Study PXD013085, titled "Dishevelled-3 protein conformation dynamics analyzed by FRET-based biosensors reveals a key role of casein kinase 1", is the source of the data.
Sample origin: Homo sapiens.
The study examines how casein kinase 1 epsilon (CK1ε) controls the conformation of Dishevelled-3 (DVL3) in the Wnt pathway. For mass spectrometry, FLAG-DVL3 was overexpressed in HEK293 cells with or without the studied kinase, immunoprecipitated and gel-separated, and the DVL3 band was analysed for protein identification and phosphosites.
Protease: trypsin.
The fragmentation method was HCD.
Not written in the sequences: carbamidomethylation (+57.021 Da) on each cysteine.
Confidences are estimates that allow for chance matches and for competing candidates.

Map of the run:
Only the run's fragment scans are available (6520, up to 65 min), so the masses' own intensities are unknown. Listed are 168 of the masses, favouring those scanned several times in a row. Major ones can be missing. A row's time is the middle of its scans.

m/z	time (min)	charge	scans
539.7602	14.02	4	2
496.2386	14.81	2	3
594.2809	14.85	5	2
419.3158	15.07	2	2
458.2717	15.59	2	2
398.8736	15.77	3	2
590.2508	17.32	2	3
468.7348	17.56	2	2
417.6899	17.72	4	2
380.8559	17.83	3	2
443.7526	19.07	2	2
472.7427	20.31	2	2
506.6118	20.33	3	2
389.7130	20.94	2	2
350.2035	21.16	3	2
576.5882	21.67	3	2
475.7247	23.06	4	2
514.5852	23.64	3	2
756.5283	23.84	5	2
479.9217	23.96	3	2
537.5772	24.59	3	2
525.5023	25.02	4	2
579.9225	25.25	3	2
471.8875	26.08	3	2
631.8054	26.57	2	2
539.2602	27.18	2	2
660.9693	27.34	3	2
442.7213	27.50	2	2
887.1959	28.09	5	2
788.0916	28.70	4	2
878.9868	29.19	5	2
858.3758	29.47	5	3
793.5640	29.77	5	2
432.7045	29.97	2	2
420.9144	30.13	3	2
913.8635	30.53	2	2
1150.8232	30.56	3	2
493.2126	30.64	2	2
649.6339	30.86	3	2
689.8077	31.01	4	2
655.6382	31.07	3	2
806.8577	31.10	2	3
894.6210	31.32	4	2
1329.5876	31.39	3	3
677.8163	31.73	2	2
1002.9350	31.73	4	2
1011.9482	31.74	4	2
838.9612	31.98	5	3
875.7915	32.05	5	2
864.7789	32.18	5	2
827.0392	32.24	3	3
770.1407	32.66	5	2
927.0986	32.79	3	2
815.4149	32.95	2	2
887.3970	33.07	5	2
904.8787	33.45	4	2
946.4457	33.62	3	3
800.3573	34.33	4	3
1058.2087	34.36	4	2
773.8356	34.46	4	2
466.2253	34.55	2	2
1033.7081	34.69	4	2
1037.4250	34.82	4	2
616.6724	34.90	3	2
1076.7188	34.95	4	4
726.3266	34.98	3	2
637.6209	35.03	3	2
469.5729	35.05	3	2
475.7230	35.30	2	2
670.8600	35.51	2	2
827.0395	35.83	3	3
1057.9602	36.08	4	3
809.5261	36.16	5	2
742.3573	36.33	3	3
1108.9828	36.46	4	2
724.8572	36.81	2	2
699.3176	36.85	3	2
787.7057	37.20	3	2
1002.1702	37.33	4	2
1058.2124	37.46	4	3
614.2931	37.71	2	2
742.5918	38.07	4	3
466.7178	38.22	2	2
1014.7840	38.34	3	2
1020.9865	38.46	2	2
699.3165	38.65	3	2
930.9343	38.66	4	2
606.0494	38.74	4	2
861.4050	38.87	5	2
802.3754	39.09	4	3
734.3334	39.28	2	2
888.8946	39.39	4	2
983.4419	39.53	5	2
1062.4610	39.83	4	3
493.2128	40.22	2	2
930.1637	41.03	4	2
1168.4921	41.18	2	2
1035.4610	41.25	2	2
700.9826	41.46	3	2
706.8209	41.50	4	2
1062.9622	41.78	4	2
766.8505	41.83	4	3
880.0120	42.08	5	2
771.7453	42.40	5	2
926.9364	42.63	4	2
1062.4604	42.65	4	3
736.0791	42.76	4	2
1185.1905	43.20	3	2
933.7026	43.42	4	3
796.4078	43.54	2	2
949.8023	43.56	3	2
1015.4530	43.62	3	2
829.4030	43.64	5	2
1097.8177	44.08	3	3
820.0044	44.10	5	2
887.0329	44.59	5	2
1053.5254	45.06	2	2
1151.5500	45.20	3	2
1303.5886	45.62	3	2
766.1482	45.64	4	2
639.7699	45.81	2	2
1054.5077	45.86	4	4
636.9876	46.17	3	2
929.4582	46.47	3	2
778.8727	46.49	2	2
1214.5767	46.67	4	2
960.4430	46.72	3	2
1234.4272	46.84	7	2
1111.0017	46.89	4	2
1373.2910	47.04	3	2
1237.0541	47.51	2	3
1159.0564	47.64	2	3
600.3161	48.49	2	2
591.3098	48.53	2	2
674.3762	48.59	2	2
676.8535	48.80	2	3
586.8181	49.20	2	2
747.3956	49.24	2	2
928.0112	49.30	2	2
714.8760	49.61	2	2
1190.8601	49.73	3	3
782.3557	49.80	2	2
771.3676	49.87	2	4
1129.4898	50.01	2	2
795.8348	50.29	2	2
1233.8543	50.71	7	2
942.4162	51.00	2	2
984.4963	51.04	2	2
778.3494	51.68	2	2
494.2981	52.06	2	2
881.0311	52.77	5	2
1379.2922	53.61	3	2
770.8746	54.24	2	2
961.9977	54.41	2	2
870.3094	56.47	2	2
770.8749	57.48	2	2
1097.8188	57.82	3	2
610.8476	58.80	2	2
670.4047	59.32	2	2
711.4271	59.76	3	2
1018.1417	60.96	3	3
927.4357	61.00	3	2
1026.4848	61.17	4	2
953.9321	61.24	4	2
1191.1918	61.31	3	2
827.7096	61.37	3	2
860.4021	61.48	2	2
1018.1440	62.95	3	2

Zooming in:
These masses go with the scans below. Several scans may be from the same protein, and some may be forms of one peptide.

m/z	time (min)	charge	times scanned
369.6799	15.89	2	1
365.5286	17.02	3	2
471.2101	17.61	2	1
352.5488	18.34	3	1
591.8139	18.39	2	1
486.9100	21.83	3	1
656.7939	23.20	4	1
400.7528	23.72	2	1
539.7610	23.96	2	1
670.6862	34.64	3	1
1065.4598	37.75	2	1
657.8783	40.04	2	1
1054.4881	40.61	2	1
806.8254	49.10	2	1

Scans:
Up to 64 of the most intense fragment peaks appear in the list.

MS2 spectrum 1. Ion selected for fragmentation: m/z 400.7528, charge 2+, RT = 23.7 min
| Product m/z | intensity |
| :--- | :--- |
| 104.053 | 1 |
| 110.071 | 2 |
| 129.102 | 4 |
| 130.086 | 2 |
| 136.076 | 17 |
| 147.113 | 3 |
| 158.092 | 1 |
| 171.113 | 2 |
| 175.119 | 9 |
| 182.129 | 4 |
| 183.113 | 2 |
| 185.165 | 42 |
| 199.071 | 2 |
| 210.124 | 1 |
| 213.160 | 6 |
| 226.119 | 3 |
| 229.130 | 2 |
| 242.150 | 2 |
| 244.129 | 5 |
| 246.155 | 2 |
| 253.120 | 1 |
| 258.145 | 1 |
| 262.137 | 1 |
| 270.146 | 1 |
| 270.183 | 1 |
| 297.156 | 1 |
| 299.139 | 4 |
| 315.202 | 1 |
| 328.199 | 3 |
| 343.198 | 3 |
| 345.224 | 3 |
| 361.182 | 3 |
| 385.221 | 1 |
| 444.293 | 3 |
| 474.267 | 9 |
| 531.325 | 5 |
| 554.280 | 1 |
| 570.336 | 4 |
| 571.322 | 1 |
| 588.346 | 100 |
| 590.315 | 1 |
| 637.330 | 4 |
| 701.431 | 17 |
Ion assignments:
158.092  y1-NH3+
171.113  internal IG
175.119  y1+
185.165  a2+
213.160  b2+
226.119  internal GSV-H2O
229.130  y2-NH3+
244.129  internal GSV
246.155  y2+
258.145  internal IGS
270.183  b3+
328.199  y3-NH3+
343.198  internal GSVV
345.224  y3+
444.293  y4+
531.325  y5+
570.336  y6-H2O+
571.322  y6-NH3+
588.346  y6+
701.431  y7+
Proposed peptides:
1) VIGSVVAR 0.99

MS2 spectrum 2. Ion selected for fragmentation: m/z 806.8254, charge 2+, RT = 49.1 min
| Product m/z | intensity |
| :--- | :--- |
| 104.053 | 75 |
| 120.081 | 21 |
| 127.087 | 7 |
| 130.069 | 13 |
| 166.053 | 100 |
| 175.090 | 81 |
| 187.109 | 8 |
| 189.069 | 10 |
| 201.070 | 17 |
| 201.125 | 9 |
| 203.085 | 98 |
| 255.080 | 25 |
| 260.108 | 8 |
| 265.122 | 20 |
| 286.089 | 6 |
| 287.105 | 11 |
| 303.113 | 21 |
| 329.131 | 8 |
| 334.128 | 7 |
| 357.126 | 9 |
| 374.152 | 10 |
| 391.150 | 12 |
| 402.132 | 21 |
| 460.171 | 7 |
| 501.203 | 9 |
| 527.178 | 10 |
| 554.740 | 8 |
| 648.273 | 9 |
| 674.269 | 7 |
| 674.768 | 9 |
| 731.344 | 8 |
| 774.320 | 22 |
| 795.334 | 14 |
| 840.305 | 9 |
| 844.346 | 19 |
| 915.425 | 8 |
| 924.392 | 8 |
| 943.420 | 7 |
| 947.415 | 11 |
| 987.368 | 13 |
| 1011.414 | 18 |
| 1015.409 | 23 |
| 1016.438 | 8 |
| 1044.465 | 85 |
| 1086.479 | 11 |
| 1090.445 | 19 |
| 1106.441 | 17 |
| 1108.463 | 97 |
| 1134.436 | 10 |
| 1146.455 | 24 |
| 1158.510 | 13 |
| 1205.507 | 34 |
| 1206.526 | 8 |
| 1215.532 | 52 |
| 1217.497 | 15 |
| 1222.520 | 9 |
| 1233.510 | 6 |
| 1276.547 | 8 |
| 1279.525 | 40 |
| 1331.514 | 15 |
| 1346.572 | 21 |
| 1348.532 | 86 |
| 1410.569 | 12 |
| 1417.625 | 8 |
Ion assignments:
104.053  Imm-M
120.081  Imm-F
166.053  y1+
175.090  a2+
189.069  internal MG
201.125  y2-CH4SO+
203.085  b2+
260.108  internal AMG
265.122  y2+
303.113  internal MGN
334.128  b3+
374.152  internal AMGN
391.150  b4+
840.305  b8+
947.415  y8-CH4SO+
987.368  b9+
1011.414  y8+
1044.465  y9-CH4SO+
1090.445  y9-H2O+
1106.441  a10+
1108.463  y9+
1134.436  b10+
1158.510  y10-CH4SO+
1205.507  a11+
1215.532  y11-CH4SO+
1222.520  y10+
1233.510  b11+
1279.525  y11+
1331.514  b12-NH3+
1346.572  y12-CH4SO+
1348.532  b12+
1410.569  y12+
Proposed peptides:
1) MAMGNPSEFFVDVM[+15.9949] + a sodium ion in place of a proton (+21.982 Da) (site open) 0.90

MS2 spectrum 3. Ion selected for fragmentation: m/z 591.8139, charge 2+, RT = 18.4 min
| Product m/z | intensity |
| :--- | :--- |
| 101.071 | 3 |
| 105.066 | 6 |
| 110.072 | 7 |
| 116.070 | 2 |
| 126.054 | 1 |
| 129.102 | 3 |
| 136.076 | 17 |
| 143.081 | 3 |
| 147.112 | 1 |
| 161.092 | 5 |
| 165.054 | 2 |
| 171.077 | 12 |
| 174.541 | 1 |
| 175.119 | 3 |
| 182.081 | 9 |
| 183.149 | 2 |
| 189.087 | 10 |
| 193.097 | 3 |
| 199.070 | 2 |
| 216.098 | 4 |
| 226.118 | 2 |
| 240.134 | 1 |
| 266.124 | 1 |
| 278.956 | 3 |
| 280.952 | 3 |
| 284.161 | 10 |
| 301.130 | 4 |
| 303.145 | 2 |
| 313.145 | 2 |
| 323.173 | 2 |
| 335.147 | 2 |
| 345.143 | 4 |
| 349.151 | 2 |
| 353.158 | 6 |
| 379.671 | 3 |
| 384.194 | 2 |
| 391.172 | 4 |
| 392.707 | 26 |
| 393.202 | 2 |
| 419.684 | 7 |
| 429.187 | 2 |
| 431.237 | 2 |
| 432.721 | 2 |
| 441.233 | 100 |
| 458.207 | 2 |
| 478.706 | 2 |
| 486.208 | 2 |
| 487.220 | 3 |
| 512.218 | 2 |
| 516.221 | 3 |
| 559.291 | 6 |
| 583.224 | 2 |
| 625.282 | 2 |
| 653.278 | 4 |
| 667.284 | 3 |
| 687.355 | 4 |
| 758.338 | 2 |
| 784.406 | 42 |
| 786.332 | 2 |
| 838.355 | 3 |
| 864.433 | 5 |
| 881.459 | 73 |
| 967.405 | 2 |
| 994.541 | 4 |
Ion assignments:
101.071  Imm-Q
161.092  a2+
171.077  b2-H2O+
175.119  y1+
189.087  b2+
226.118  internal PQ
284.161  b3-H2O+
323.173  internal PPQ
384.194  y6-NH3++
392.707  y6++
431.237  y3+
432.721  y7-NH3++
441.233  y7++
559.291  y4+
687.355  y5+
784.406  y6+
864.433  y7-NH3+
881.459  y7+
994.541  y8+
Proposed peptides:
1) STLPPQQQQR 0.99

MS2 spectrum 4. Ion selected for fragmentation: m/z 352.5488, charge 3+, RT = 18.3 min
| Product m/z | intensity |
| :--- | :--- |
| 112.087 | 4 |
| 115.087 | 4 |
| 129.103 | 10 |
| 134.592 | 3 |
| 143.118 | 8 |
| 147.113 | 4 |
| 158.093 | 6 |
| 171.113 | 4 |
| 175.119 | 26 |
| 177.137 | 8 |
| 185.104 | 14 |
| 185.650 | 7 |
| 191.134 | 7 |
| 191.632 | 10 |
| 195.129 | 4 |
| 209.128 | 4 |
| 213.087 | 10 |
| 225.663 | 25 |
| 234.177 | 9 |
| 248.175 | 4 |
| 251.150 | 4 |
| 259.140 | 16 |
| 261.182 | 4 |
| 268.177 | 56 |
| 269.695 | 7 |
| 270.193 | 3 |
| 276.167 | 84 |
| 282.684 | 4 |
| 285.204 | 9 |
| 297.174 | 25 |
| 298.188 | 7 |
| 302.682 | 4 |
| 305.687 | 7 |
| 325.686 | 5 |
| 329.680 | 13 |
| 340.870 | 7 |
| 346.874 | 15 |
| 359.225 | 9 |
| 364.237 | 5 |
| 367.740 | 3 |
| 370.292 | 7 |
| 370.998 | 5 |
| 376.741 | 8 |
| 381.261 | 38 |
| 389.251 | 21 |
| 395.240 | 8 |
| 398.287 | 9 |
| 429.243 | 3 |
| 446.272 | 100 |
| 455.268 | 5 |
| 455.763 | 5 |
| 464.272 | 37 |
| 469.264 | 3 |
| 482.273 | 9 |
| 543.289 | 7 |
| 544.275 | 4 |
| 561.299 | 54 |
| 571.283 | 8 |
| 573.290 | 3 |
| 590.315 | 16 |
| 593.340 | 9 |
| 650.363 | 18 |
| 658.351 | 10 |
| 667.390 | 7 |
Ion assignments:
112.087  Imm-R-NH3
134.592  b2-NH3++
143.118  internal GL-CO
158.093  y1-NH3+
171.113  internal GL
175.119  y1+
191.134  b3-NH3++
195.129  y3++
213.087  internal PD
248.175  b4++
259.140  y2-NH3+
268.177  b2-NH3+
270.193  internal RL
276.167  y2+
285.204  b2+
297.174  b5-NH3++
305.687  b5++
325.686  b6-NH3++
329.680  y6++
346.874  prec-NH3+++
370.292  a3+
381.261  b3-NH3+
389.251  y3+
398.287  b3+
429.243  y4-NH3+
446.272  y4+
455.268  y8-H2O++
455.763  y8-NH3++
464.272  y8++
482.273  internal RLPD
543.289  y5-H2O+
544.275  y5-NH3+
561.299  y5+
593.340  b5-NH3+
650.363  b6-NH3+
658.351  y6+
667.390  b6+
Proposed peptides:
1) KRLPDGLTR 0.99

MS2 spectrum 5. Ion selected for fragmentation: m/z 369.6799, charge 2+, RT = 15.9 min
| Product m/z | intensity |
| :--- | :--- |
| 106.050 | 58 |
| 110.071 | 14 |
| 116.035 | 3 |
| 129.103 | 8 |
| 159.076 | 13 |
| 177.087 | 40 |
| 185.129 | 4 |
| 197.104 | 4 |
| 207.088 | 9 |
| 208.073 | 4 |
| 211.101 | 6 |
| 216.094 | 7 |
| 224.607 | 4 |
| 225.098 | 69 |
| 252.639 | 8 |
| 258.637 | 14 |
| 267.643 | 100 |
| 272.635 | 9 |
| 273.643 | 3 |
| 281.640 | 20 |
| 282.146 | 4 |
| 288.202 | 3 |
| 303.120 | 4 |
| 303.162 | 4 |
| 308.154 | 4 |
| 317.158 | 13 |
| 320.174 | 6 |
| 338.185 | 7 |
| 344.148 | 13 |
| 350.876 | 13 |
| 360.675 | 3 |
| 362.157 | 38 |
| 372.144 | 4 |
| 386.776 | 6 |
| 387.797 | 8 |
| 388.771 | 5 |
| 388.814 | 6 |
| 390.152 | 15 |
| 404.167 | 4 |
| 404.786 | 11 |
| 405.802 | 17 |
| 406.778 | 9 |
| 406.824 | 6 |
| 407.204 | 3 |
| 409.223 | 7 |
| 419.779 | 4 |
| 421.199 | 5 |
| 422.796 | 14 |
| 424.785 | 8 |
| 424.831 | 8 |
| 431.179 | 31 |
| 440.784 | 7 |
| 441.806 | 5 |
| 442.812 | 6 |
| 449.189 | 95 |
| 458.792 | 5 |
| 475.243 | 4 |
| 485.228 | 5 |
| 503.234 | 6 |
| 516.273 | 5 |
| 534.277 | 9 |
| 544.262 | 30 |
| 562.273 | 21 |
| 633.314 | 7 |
Ion assignments:
106.050  y1+
110.071  Imm-H
159.076  y2-H2O+
177.087  y2+
185.129  internal LA
197.104  a2+
207.088  b2-H2O+
216.094  b4-H2O++
225.098  b2+
272.635  b5-H2O++
281.640  b5++
308.154  b6-H2O++
317.158  b6++
320.174  internal HSL-H2O
338.185  internal HSL
344.148  b3-H2O+
360.675  prec-H2O++
362.157  b3+
431.179  b4-H2O+
449.189  b4+
475.243  internal HHSL
534.277  a5+
544.262  b5-H2O+
562.273  b5+
633.314  b6+
Proposed peptides:
1) SHHSLAS 0.95

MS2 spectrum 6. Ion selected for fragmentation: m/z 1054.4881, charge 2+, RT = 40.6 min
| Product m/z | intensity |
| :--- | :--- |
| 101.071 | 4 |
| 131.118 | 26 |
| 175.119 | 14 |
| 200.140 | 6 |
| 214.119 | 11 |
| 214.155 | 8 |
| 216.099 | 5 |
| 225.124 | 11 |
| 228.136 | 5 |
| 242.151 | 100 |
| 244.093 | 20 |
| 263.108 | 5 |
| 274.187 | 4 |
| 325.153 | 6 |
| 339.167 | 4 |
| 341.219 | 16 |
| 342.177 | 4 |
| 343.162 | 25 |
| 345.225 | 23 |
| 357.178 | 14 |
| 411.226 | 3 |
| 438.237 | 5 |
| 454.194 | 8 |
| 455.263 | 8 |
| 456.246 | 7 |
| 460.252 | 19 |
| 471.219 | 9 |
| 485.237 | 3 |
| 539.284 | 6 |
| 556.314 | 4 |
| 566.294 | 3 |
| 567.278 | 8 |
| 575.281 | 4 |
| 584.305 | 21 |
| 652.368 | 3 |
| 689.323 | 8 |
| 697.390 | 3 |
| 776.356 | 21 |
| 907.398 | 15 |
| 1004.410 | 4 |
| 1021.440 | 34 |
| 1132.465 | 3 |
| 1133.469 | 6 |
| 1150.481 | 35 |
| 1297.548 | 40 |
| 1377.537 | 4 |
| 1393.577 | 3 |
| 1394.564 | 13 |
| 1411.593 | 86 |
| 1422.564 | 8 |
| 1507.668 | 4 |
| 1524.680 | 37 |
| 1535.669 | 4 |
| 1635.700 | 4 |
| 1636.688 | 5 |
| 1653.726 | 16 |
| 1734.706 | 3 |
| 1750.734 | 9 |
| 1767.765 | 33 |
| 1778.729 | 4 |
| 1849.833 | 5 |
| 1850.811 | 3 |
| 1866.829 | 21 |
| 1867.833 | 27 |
Ion assignments:
101.071  Imm-Q
175.119  y1+
200.140  internal QV-CO
214.119  internal VN
214.155  a2+
216.099  internal NE-CO
225.124  b2-NH3+
228.136  internal QV
242.151  b2+
244.093  internal NE
274.187  y2+
325.153  internal VNE-H2O
339.167  internal NEI-H2O
341.219  b3+
342.177  internal QVN
343.162  internal VNE
345.225  y3+
357.178  internal NEI
438.237  b4-NH3+
455.263  b4+
456.246  internal VNEI
460.252  y4+
471.219  internal QVNE
556.314  a5+
566.294  b5-H2O+
567.278  b5-NH3+
575.281  y5+
584.305  b5+
689.323  y6+
697.390  b6+
776.356  y7+
907.398  y8+
1004.410  y9-NH3+
1021.440  y9+
1132.465  y10-H2O+
1150.481  y10+
1297.548  y11+
1393.577  y12-H2O+
1394.564  y12-NH3+
1411.593  y12+
1524.680  y13+
1635.700  y14-H2O+
1636.688  y14-NH3+
1653.726  y14+
1750.734  y15-NH3+
1767.765  y15+
1866.829  y16+
1867.833  y16+ 13C
Proposed peptides:
1) LQVNEINFENMSNDDAVR 0.99

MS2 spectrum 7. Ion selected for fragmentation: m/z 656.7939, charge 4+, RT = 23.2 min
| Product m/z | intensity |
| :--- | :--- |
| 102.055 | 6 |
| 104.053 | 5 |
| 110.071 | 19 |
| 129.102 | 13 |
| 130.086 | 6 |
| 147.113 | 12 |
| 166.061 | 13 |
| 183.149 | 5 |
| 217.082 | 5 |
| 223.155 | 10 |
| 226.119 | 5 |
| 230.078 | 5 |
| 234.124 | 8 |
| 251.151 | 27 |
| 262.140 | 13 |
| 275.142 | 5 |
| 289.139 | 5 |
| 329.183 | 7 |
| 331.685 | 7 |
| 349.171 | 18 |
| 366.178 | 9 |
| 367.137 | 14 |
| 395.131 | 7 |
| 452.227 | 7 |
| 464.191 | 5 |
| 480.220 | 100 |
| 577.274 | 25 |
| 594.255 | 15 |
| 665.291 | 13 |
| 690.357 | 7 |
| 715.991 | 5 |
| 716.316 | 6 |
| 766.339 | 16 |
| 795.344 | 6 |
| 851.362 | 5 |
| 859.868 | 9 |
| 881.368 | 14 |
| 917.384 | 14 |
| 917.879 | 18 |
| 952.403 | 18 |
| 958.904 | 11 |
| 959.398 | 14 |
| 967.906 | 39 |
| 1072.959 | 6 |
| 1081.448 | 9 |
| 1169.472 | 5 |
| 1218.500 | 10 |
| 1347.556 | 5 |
Ion assignments:
102.055  Imm-E
104.053  Imm-M
110.071  Imm-H
129.102  y1-H2O+
130.086  y1-NH3+
147.113  y1+
217.082  internal TD
223.155  a2+
230.078  internal DN
251.151  b2+
262.140  y2+
289.139  b5++
349.171  y3+
366.178  b3+
367.137  internal HDN
452.227  a4+
464.191  internal HDNP
480.220  b4+
577.274  b5+
594.255  y5+
665.291  y6+
690.357  b6+
766.339  y7+
795.344  y14++
851.362  y15-NH3++
859.868  y15++
881.368  y8+
917.384  y16++
917.879  y16++ 13C
952.403  y9+
958.904  y17-H2O++
959.398  y17-NH3++
967.906  y17++
1081.448  y10+
1218.500  y11+
1347.556  y12+
Proposed peptides:
1) LHDNPLTDENKEHEADTANMSDK 0.99

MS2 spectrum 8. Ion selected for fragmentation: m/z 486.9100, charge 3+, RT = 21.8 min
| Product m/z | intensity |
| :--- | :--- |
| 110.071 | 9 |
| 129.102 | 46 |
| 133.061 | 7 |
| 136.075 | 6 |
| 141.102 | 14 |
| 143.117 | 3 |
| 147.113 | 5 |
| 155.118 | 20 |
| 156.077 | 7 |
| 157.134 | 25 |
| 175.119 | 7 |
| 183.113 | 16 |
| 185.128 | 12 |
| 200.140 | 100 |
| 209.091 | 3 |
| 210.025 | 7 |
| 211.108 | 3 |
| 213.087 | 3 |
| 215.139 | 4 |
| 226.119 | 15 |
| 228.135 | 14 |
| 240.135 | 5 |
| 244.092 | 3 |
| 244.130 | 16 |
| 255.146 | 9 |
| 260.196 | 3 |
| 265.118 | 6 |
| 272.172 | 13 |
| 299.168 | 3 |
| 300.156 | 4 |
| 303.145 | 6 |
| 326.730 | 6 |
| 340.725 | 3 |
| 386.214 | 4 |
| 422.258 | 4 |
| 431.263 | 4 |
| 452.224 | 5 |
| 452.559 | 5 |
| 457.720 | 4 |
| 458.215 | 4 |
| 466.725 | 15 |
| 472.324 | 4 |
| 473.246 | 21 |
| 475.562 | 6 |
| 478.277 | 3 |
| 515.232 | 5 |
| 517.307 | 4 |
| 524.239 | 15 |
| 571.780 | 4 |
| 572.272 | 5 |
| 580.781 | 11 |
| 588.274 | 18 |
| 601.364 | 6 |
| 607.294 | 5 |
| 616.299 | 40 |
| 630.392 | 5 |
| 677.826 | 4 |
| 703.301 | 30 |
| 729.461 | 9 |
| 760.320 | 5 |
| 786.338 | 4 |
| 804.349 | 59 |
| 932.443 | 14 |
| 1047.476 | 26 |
Ion assignments:
157.134  internal IA-CO
175.119  y1+
185.128  internal IA
200.140  a2+
211.108  b2-NH3+
228.135  b2+
244.130  internal DK
255.146  y2-NH3+
272.172  y2+
299.168  b3+
300.156  internal ALD
386.214  y3+
457.720  y8-H2O++
458.215  y8-NH3++
466.725  y8++
473.246  y4+
515.232  y9-H2O++
524.239  y9++
571.780  y10-H2O++
572.272  y10-NH3++
580.781  y10++
588.274  y5+
607.294  y11-H2O++
616.299  y11++
703.301  y6+
786.338  y7-H2O+
804.349  y7+
932.443  y8+
1047.476  y9+
Proposed peptides:
1) NIALDKTDDSNPR 0.99

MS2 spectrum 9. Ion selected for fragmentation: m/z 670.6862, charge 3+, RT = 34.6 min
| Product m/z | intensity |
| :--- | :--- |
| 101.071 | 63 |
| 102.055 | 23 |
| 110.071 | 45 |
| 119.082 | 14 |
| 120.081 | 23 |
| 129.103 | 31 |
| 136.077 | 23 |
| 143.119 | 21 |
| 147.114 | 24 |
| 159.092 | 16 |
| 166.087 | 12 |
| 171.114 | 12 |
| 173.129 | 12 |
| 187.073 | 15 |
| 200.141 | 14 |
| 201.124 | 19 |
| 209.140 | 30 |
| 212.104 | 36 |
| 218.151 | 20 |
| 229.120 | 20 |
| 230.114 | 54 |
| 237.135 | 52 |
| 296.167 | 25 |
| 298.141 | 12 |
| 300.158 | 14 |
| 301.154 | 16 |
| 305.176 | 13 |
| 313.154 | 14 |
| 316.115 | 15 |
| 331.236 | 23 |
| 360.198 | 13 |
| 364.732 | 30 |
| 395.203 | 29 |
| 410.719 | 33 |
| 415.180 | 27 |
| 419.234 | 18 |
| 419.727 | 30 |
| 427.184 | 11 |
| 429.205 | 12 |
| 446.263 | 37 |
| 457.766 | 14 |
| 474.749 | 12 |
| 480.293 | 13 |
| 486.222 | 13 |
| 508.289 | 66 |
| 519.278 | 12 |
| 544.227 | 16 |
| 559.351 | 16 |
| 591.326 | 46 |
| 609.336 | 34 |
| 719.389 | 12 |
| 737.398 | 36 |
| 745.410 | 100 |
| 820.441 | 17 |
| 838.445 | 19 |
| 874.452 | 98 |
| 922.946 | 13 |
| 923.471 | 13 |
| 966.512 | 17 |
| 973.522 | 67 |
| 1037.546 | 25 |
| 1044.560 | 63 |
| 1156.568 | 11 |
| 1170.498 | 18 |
Ion assignments:
101.071  Imm-Q
102.055  Imm-E
110.071  Imm-H
129.103  y1-H2O+
143.119  internal AV-CO
147.114  y1+
171.114  internal AV
187.073  internal EG
200.141  y2-H2O+
201.124  y2-NH3+
209.140  a2+
212.104  internal TQ-H2O
218.151  y2+
229.120  internal VE
230.114  internal TQ
237.135  b2+
296.167  a3+
300.158  internal AVE
301.154  internal TQA
305.176  b6++
316.115  internal EGE
331.236  y3+
360.198  b7-H2O++
395.203  b4+
410.719  b8-H2O++
419.727  b8++
446.263  y4+
474.749  b9-H2O++
480.293  a5+
508.289  b5+
519.278  b10++
559.351  y5+
591.326  b6-H2O+
609.336  b6+
719.389  b7-H2O+
737.398  b7+
745.410  y7+
820.441  b8-H2O+
838.445  b8+
874.452  y8+
923.471  b18-H2O++
966.512  b9+
973.522  y9+
1037.546  b10+
1044.560  y10+
Proposed peptides:
1) HVSALTQTQAVEGEIDLAK 0.99

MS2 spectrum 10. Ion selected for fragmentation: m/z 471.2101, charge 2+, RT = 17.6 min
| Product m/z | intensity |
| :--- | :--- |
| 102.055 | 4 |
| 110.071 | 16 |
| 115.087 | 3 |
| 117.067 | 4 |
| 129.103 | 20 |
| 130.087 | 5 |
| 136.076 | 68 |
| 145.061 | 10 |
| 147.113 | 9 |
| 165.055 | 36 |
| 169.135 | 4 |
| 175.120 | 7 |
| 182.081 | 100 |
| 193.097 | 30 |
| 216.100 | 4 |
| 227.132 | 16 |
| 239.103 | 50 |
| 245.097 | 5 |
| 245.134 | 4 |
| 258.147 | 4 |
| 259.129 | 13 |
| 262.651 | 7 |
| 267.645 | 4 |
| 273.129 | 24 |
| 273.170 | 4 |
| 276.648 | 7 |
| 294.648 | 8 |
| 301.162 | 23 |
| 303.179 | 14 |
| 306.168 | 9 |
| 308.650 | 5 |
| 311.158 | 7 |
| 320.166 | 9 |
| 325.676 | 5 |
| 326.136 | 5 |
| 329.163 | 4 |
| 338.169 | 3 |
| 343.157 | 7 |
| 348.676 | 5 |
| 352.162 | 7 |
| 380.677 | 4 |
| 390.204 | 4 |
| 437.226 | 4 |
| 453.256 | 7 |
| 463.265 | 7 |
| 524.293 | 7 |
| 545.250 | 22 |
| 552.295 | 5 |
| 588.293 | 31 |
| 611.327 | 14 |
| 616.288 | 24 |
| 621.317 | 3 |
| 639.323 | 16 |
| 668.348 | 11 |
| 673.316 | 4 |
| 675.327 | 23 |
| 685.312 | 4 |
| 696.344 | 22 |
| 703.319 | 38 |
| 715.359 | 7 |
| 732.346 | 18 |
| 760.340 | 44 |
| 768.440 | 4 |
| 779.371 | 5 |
Ion assignments:
117.067  a2+
136.076  Imm-Y
145.061  b2+
182.081  y1+
216.100  internal ASG
239.103  y2+
245.097  internal PM[+15.9949]
273.129  b5++
273.170  a3+
301.162  b3+
308.650  b6++
326.136  y3+
343.157  b7-H2O++
352.162  b7++
380.677  b8++
545.250  b5+
588.293  a6+
616.288  b6+
639.323  b7-CH4SO+
675.327  a7+
685.312  b7-H2O+
696.344  b8-CH4SO+
703.319  b7+
732.346  a8+
760.340  b8+
Proposed peptides:
1) SGRPM[+15.9949]ASGY 0.99

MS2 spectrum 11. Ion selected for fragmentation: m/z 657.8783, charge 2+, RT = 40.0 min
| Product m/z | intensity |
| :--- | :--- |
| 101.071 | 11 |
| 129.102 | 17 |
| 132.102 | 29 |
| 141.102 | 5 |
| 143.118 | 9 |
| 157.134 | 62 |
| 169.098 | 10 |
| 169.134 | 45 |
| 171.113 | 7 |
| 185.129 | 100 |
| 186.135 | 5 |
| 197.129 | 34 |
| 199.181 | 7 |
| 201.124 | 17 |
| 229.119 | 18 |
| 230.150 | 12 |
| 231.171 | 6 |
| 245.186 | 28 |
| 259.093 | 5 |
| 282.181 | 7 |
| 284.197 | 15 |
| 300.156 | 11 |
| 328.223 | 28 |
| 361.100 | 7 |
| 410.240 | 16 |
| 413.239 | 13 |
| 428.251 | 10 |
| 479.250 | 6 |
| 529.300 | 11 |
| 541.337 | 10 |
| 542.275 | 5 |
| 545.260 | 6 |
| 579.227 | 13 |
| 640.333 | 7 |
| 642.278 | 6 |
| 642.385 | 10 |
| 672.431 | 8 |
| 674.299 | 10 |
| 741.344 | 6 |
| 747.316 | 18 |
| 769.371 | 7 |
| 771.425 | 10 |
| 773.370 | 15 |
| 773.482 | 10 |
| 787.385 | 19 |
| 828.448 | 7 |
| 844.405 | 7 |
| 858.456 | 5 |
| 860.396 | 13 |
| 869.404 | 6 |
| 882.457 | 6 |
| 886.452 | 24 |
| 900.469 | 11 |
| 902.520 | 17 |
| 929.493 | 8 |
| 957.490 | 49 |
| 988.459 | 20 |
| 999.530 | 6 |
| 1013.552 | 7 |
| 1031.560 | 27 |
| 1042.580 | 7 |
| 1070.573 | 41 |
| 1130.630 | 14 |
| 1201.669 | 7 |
Ion assignments:
132.102  y1+
143.118  internal AV-CO
157.134  a2+
171.113  internal AV
185.129  b2+
201.124  internal VE-CO
229.119  internal VE
230.150  internal TK
245.186  y2+
259.093  internal EE
284.197  b3+
300.156  internal AVE
413.239  b4+
428.251  internal KGEL
479.250  b9++
672.431  y6+
771.425  b7+
773.482  y7+
828.448  b8+
902.520  y8+
929.493  a9+
957.490  b9+
1013.552  y9-H2O+
1031.560  y9+
1042.580  a10+
1070.573  b10+
1130.630  y10+
1201.669  y11+
Proposed peptides:
1) LAVEETKGELLL 0.99

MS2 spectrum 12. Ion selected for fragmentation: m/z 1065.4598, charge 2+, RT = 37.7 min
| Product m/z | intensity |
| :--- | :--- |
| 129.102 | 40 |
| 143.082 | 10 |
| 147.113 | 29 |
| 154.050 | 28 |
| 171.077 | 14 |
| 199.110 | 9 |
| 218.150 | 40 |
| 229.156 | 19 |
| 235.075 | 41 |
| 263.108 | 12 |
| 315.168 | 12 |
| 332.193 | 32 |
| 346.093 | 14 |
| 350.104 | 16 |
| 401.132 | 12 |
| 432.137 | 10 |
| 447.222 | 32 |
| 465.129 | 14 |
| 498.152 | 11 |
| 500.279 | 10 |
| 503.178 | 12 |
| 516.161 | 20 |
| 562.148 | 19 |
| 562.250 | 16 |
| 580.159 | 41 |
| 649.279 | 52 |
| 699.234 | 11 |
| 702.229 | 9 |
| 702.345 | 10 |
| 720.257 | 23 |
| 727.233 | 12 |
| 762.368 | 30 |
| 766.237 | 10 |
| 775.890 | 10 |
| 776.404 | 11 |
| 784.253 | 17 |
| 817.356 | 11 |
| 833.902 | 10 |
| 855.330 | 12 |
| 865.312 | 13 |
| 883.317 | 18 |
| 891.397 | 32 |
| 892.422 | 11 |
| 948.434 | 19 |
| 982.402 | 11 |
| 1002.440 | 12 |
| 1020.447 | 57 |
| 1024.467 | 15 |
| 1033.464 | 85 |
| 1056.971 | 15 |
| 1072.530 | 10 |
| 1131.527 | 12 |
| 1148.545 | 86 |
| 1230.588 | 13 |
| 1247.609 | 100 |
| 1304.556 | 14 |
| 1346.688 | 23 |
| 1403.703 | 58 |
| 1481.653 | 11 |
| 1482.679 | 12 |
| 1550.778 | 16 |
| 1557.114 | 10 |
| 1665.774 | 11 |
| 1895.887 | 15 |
Ion assignments:
129.102  y1-H2O+
147.113  y1+
171.077  b2-CH4SO+
218.150  y2+
235.075  b2+
315.168  y3-NH3+
332.193  y3+
350.104  b3+
401.132  b4-CH4SO+
432.137  internal SDDN
447.222  y4+
465.129  b4+
516.161  b5-CH4SO+
562.148  b5-H2O+
562.250  y5+
580.159  b5+
649.279  y6+
699.234  a6+
702.345  y13++
727.233  b6+
762.368  y7+
766.237  b7-H2O+
775.890  y14++
784.253  b7+
865.312  b8-H2O+
883.317  b8+
891.397  y8+
948.434  y17++
982.402  b9+
1002.440  y9-H2O+
1020.447  y9+
1033.464  prec-CH4SO++
1131.527  y10-NH3+
1148.545  y10+
1230.588  y11-NH3+
1247.609  y11+
1346.688  y12+
1403.703  y13+
1481.653  b13+
1550.778  y14+
1665.774  y15+
1895.887  y17+
Proposed peptides:
1) SM[+15.9949]DDDFGVVKEEISDDNAK 0.99

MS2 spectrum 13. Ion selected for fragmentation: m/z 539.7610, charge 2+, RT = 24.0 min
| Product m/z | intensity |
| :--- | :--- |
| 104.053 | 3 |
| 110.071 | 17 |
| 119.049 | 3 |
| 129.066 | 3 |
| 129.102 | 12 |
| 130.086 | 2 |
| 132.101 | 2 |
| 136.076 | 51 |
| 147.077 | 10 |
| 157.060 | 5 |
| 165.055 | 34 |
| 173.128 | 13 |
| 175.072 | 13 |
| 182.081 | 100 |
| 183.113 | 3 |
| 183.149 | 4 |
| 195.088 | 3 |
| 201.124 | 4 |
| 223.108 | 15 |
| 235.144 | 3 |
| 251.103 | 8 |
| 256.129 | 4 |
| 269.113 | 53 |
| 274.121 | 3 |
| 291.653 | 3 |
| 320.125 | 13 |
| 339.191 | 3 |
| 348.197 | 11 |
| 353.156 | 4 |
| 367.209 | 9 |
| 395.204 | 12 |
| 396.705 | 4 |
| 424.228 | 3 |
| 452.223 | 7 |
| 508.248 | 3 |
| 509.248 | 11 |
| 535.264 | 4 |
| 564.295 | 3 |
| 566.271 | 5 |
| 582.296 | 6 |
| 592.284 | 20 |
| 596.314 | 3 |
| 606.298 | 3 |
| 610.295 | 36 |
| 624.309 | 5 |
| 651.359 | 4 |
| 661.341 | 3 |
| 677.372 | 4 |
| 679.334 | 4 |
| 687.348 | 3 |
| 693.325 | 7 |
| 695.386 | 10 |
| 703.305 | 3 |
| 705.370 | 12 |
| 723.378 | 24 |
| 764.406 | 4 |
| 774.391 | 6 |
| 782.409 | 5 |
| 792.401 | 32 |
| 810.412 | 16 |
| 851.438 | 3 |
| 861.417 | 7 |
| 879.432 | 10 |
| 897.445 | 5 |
Ion assignments:
110.071  Imm-H
129.102  a2+
136.076  Imm-Y
147.077  internal SS-CO
157.060  internal SS-H2O
173.128  internal LS-CO
175.072  internal SS
182.081  y1+
183.113  internal LS-H2O
195.088  internal HG
201.124  internal LS
251.103  y2-H2O+
269.113  y2+
353.156  internal GTHG
367.209  a4+
395.204  b4+
396.705  b9-H2O++
424.228  a5+
452.223  b5+
509.248  b6+
582.296  a7+
592.284  b7-H2O+
610.295  b7+
695.386  a8+
705.370  b8-H2O+
723.378  b8+
792.401  b9-H2O+
810.412  b9+
879.432  b10-H2O+
897.445  b10+
Proposed peptides:
1) VGTHGGTLSSY 0.98

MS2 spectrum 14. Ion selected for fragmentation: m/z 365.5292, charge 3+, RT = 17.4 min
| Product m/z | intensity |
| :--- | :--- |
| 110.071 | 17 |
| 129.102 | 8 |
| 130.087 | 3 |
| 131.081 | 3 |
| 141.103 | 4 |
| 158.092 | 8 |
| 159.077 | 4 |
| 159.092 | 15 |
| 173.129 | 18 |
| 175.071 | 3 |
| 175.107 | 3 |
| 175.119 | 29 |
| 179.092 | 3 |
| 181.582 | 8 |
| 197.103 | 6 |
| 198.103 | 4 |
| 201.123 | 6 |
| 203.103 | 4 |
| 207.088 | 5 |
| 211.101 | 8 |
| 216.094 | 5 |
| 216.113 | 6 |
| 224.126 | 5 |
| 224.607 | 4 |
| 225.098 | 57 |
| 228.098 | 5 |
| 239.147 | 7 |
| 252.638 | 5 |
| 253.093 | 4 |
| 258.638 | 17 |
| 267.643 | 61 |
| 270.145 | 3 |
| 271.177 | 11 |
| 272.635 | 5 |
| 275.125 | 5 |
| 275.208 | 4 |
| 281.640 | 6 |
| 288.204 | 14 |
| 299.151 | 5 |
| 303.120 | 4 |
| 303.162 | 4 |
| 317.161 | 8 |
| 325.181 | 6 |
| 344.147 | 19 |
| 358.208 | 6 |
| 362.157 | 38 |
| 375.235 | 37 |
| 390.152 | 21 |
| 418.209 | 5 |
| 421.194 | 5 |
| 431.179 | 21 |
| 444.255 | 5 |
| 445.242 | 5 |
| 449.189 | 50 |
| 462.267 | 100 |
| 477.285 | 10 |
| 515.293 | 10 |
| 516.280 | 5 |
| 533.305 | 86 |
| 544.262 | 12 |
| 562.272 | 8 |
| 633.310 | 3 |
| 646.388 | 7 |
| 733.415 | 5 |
Compared with scan 5, this peptide measures about 356.22 Da heavier. The peaks in common include that scan's b2+, b3+, b4+, b5+, b5++, b6+ and b6++. Moved by the same mass: that scan's y1+ to 462.267 (y4+ here), y2+ to 533.305 (y5+ here).
Ion assignments:
110.071  Imm-H
131.081  internal AS-CO
158.092  y1-NH3+
159.077  internal AS
173.129  internal SL-CO
175.071  internal SS
175.119  y1+
181.582  b3++
197.103  a2+
201.123  internal SL
207.088  b2-H2O+
216.094  b4-H2O++
225.098  b2+
271.177  y2-NH3+
272.635  b5-H2O++
275.125  internal HH
281.640  b5++
288.204  y2+
317.161  b6++
344.147  b3-H2O+
358.208  y3-NH3+
362.157  b3+
375.235  y3+
421.194  a4+
431.179  b4-H2O+
444.255  y4-H2O+
445.242  y4-NH3+
449.189  b4+
462.267  y4+
515.293  y5-H2O+
516.280  y5-NH3+
533.305  y5+
544.262  b5-H2O+
562.272  b5+
633.310  b6+
646.388  y6+
733.415  y7+
Proposed peptides:
1) SHHSLASSLR 0.99

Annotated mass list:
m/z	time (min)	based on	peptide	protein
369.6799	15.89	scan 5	SHHSLAS	DVL3 (or a close relative)
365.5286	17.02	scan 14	SHHSLASSLR	DVL3
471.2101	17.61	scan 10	SGRPM[+15.9949]ASGY	AKAP8L
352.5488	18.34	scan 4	KRLPDGLTR	MCM5
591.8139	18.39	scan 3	STLPPQQQQR	DHX15
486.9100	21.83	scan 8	NIALDKTDDSNPR	WDR70
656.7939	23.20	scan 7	LHDNPLTDENKEHEADTANMSDK	NAA15
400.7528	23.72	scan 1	VIGSVVAR	GART
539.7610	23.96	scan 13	VGTHGGTLSSY	WDR70
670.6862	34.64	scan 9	HVSALTQTQAVEGEIDLAK	MCM5
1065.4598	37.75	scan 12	SM[+15.9949]DDDFGVVKEEISDDNAK	DVL3
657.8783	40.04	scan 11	LAVEETKGELLL	NAA15
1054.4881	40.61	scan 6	LQVNEINFENMSNDDAVR	DVL3
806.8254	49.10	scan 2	MAMGNPSEFFVDVM[+15.9949], carrying a sodium ion in place of a proton (+21.982 Da) at an undetermined site	DVL3 (or a close relative)

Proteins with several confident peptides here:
- Scans 2, 5, 6, 12 and 14: 5 peptides of Segment polarity protein dishevelled homolog DVL-3 (DVL3, Q92997). These scans cover residues 48-66, 300-317, 636-645 and 703-716 of its 716 residues. 2 of the peptides could also come from a close relative.
- Scans 4 and 9: 2 peptides of DNA replication licensing factor MCM5 (MCM5, P33992). These scans cover residues 363-371 and 540-558 of its 734 residues.
- Scans 7 and 11: 2 peptides of N-alpha-acetyltransferase 15, NatA auxiliary subunit (NAA15, Q9BXJ9). These scans cover residues 224-235 and 568-590 of its 866 residues.
- Scans 8 and 13: 2 peptides of WD repeat-containing protein 70 (WDR70, Q9NW82). These scans cover residues 577-587 and 591-603 of its 654 residues.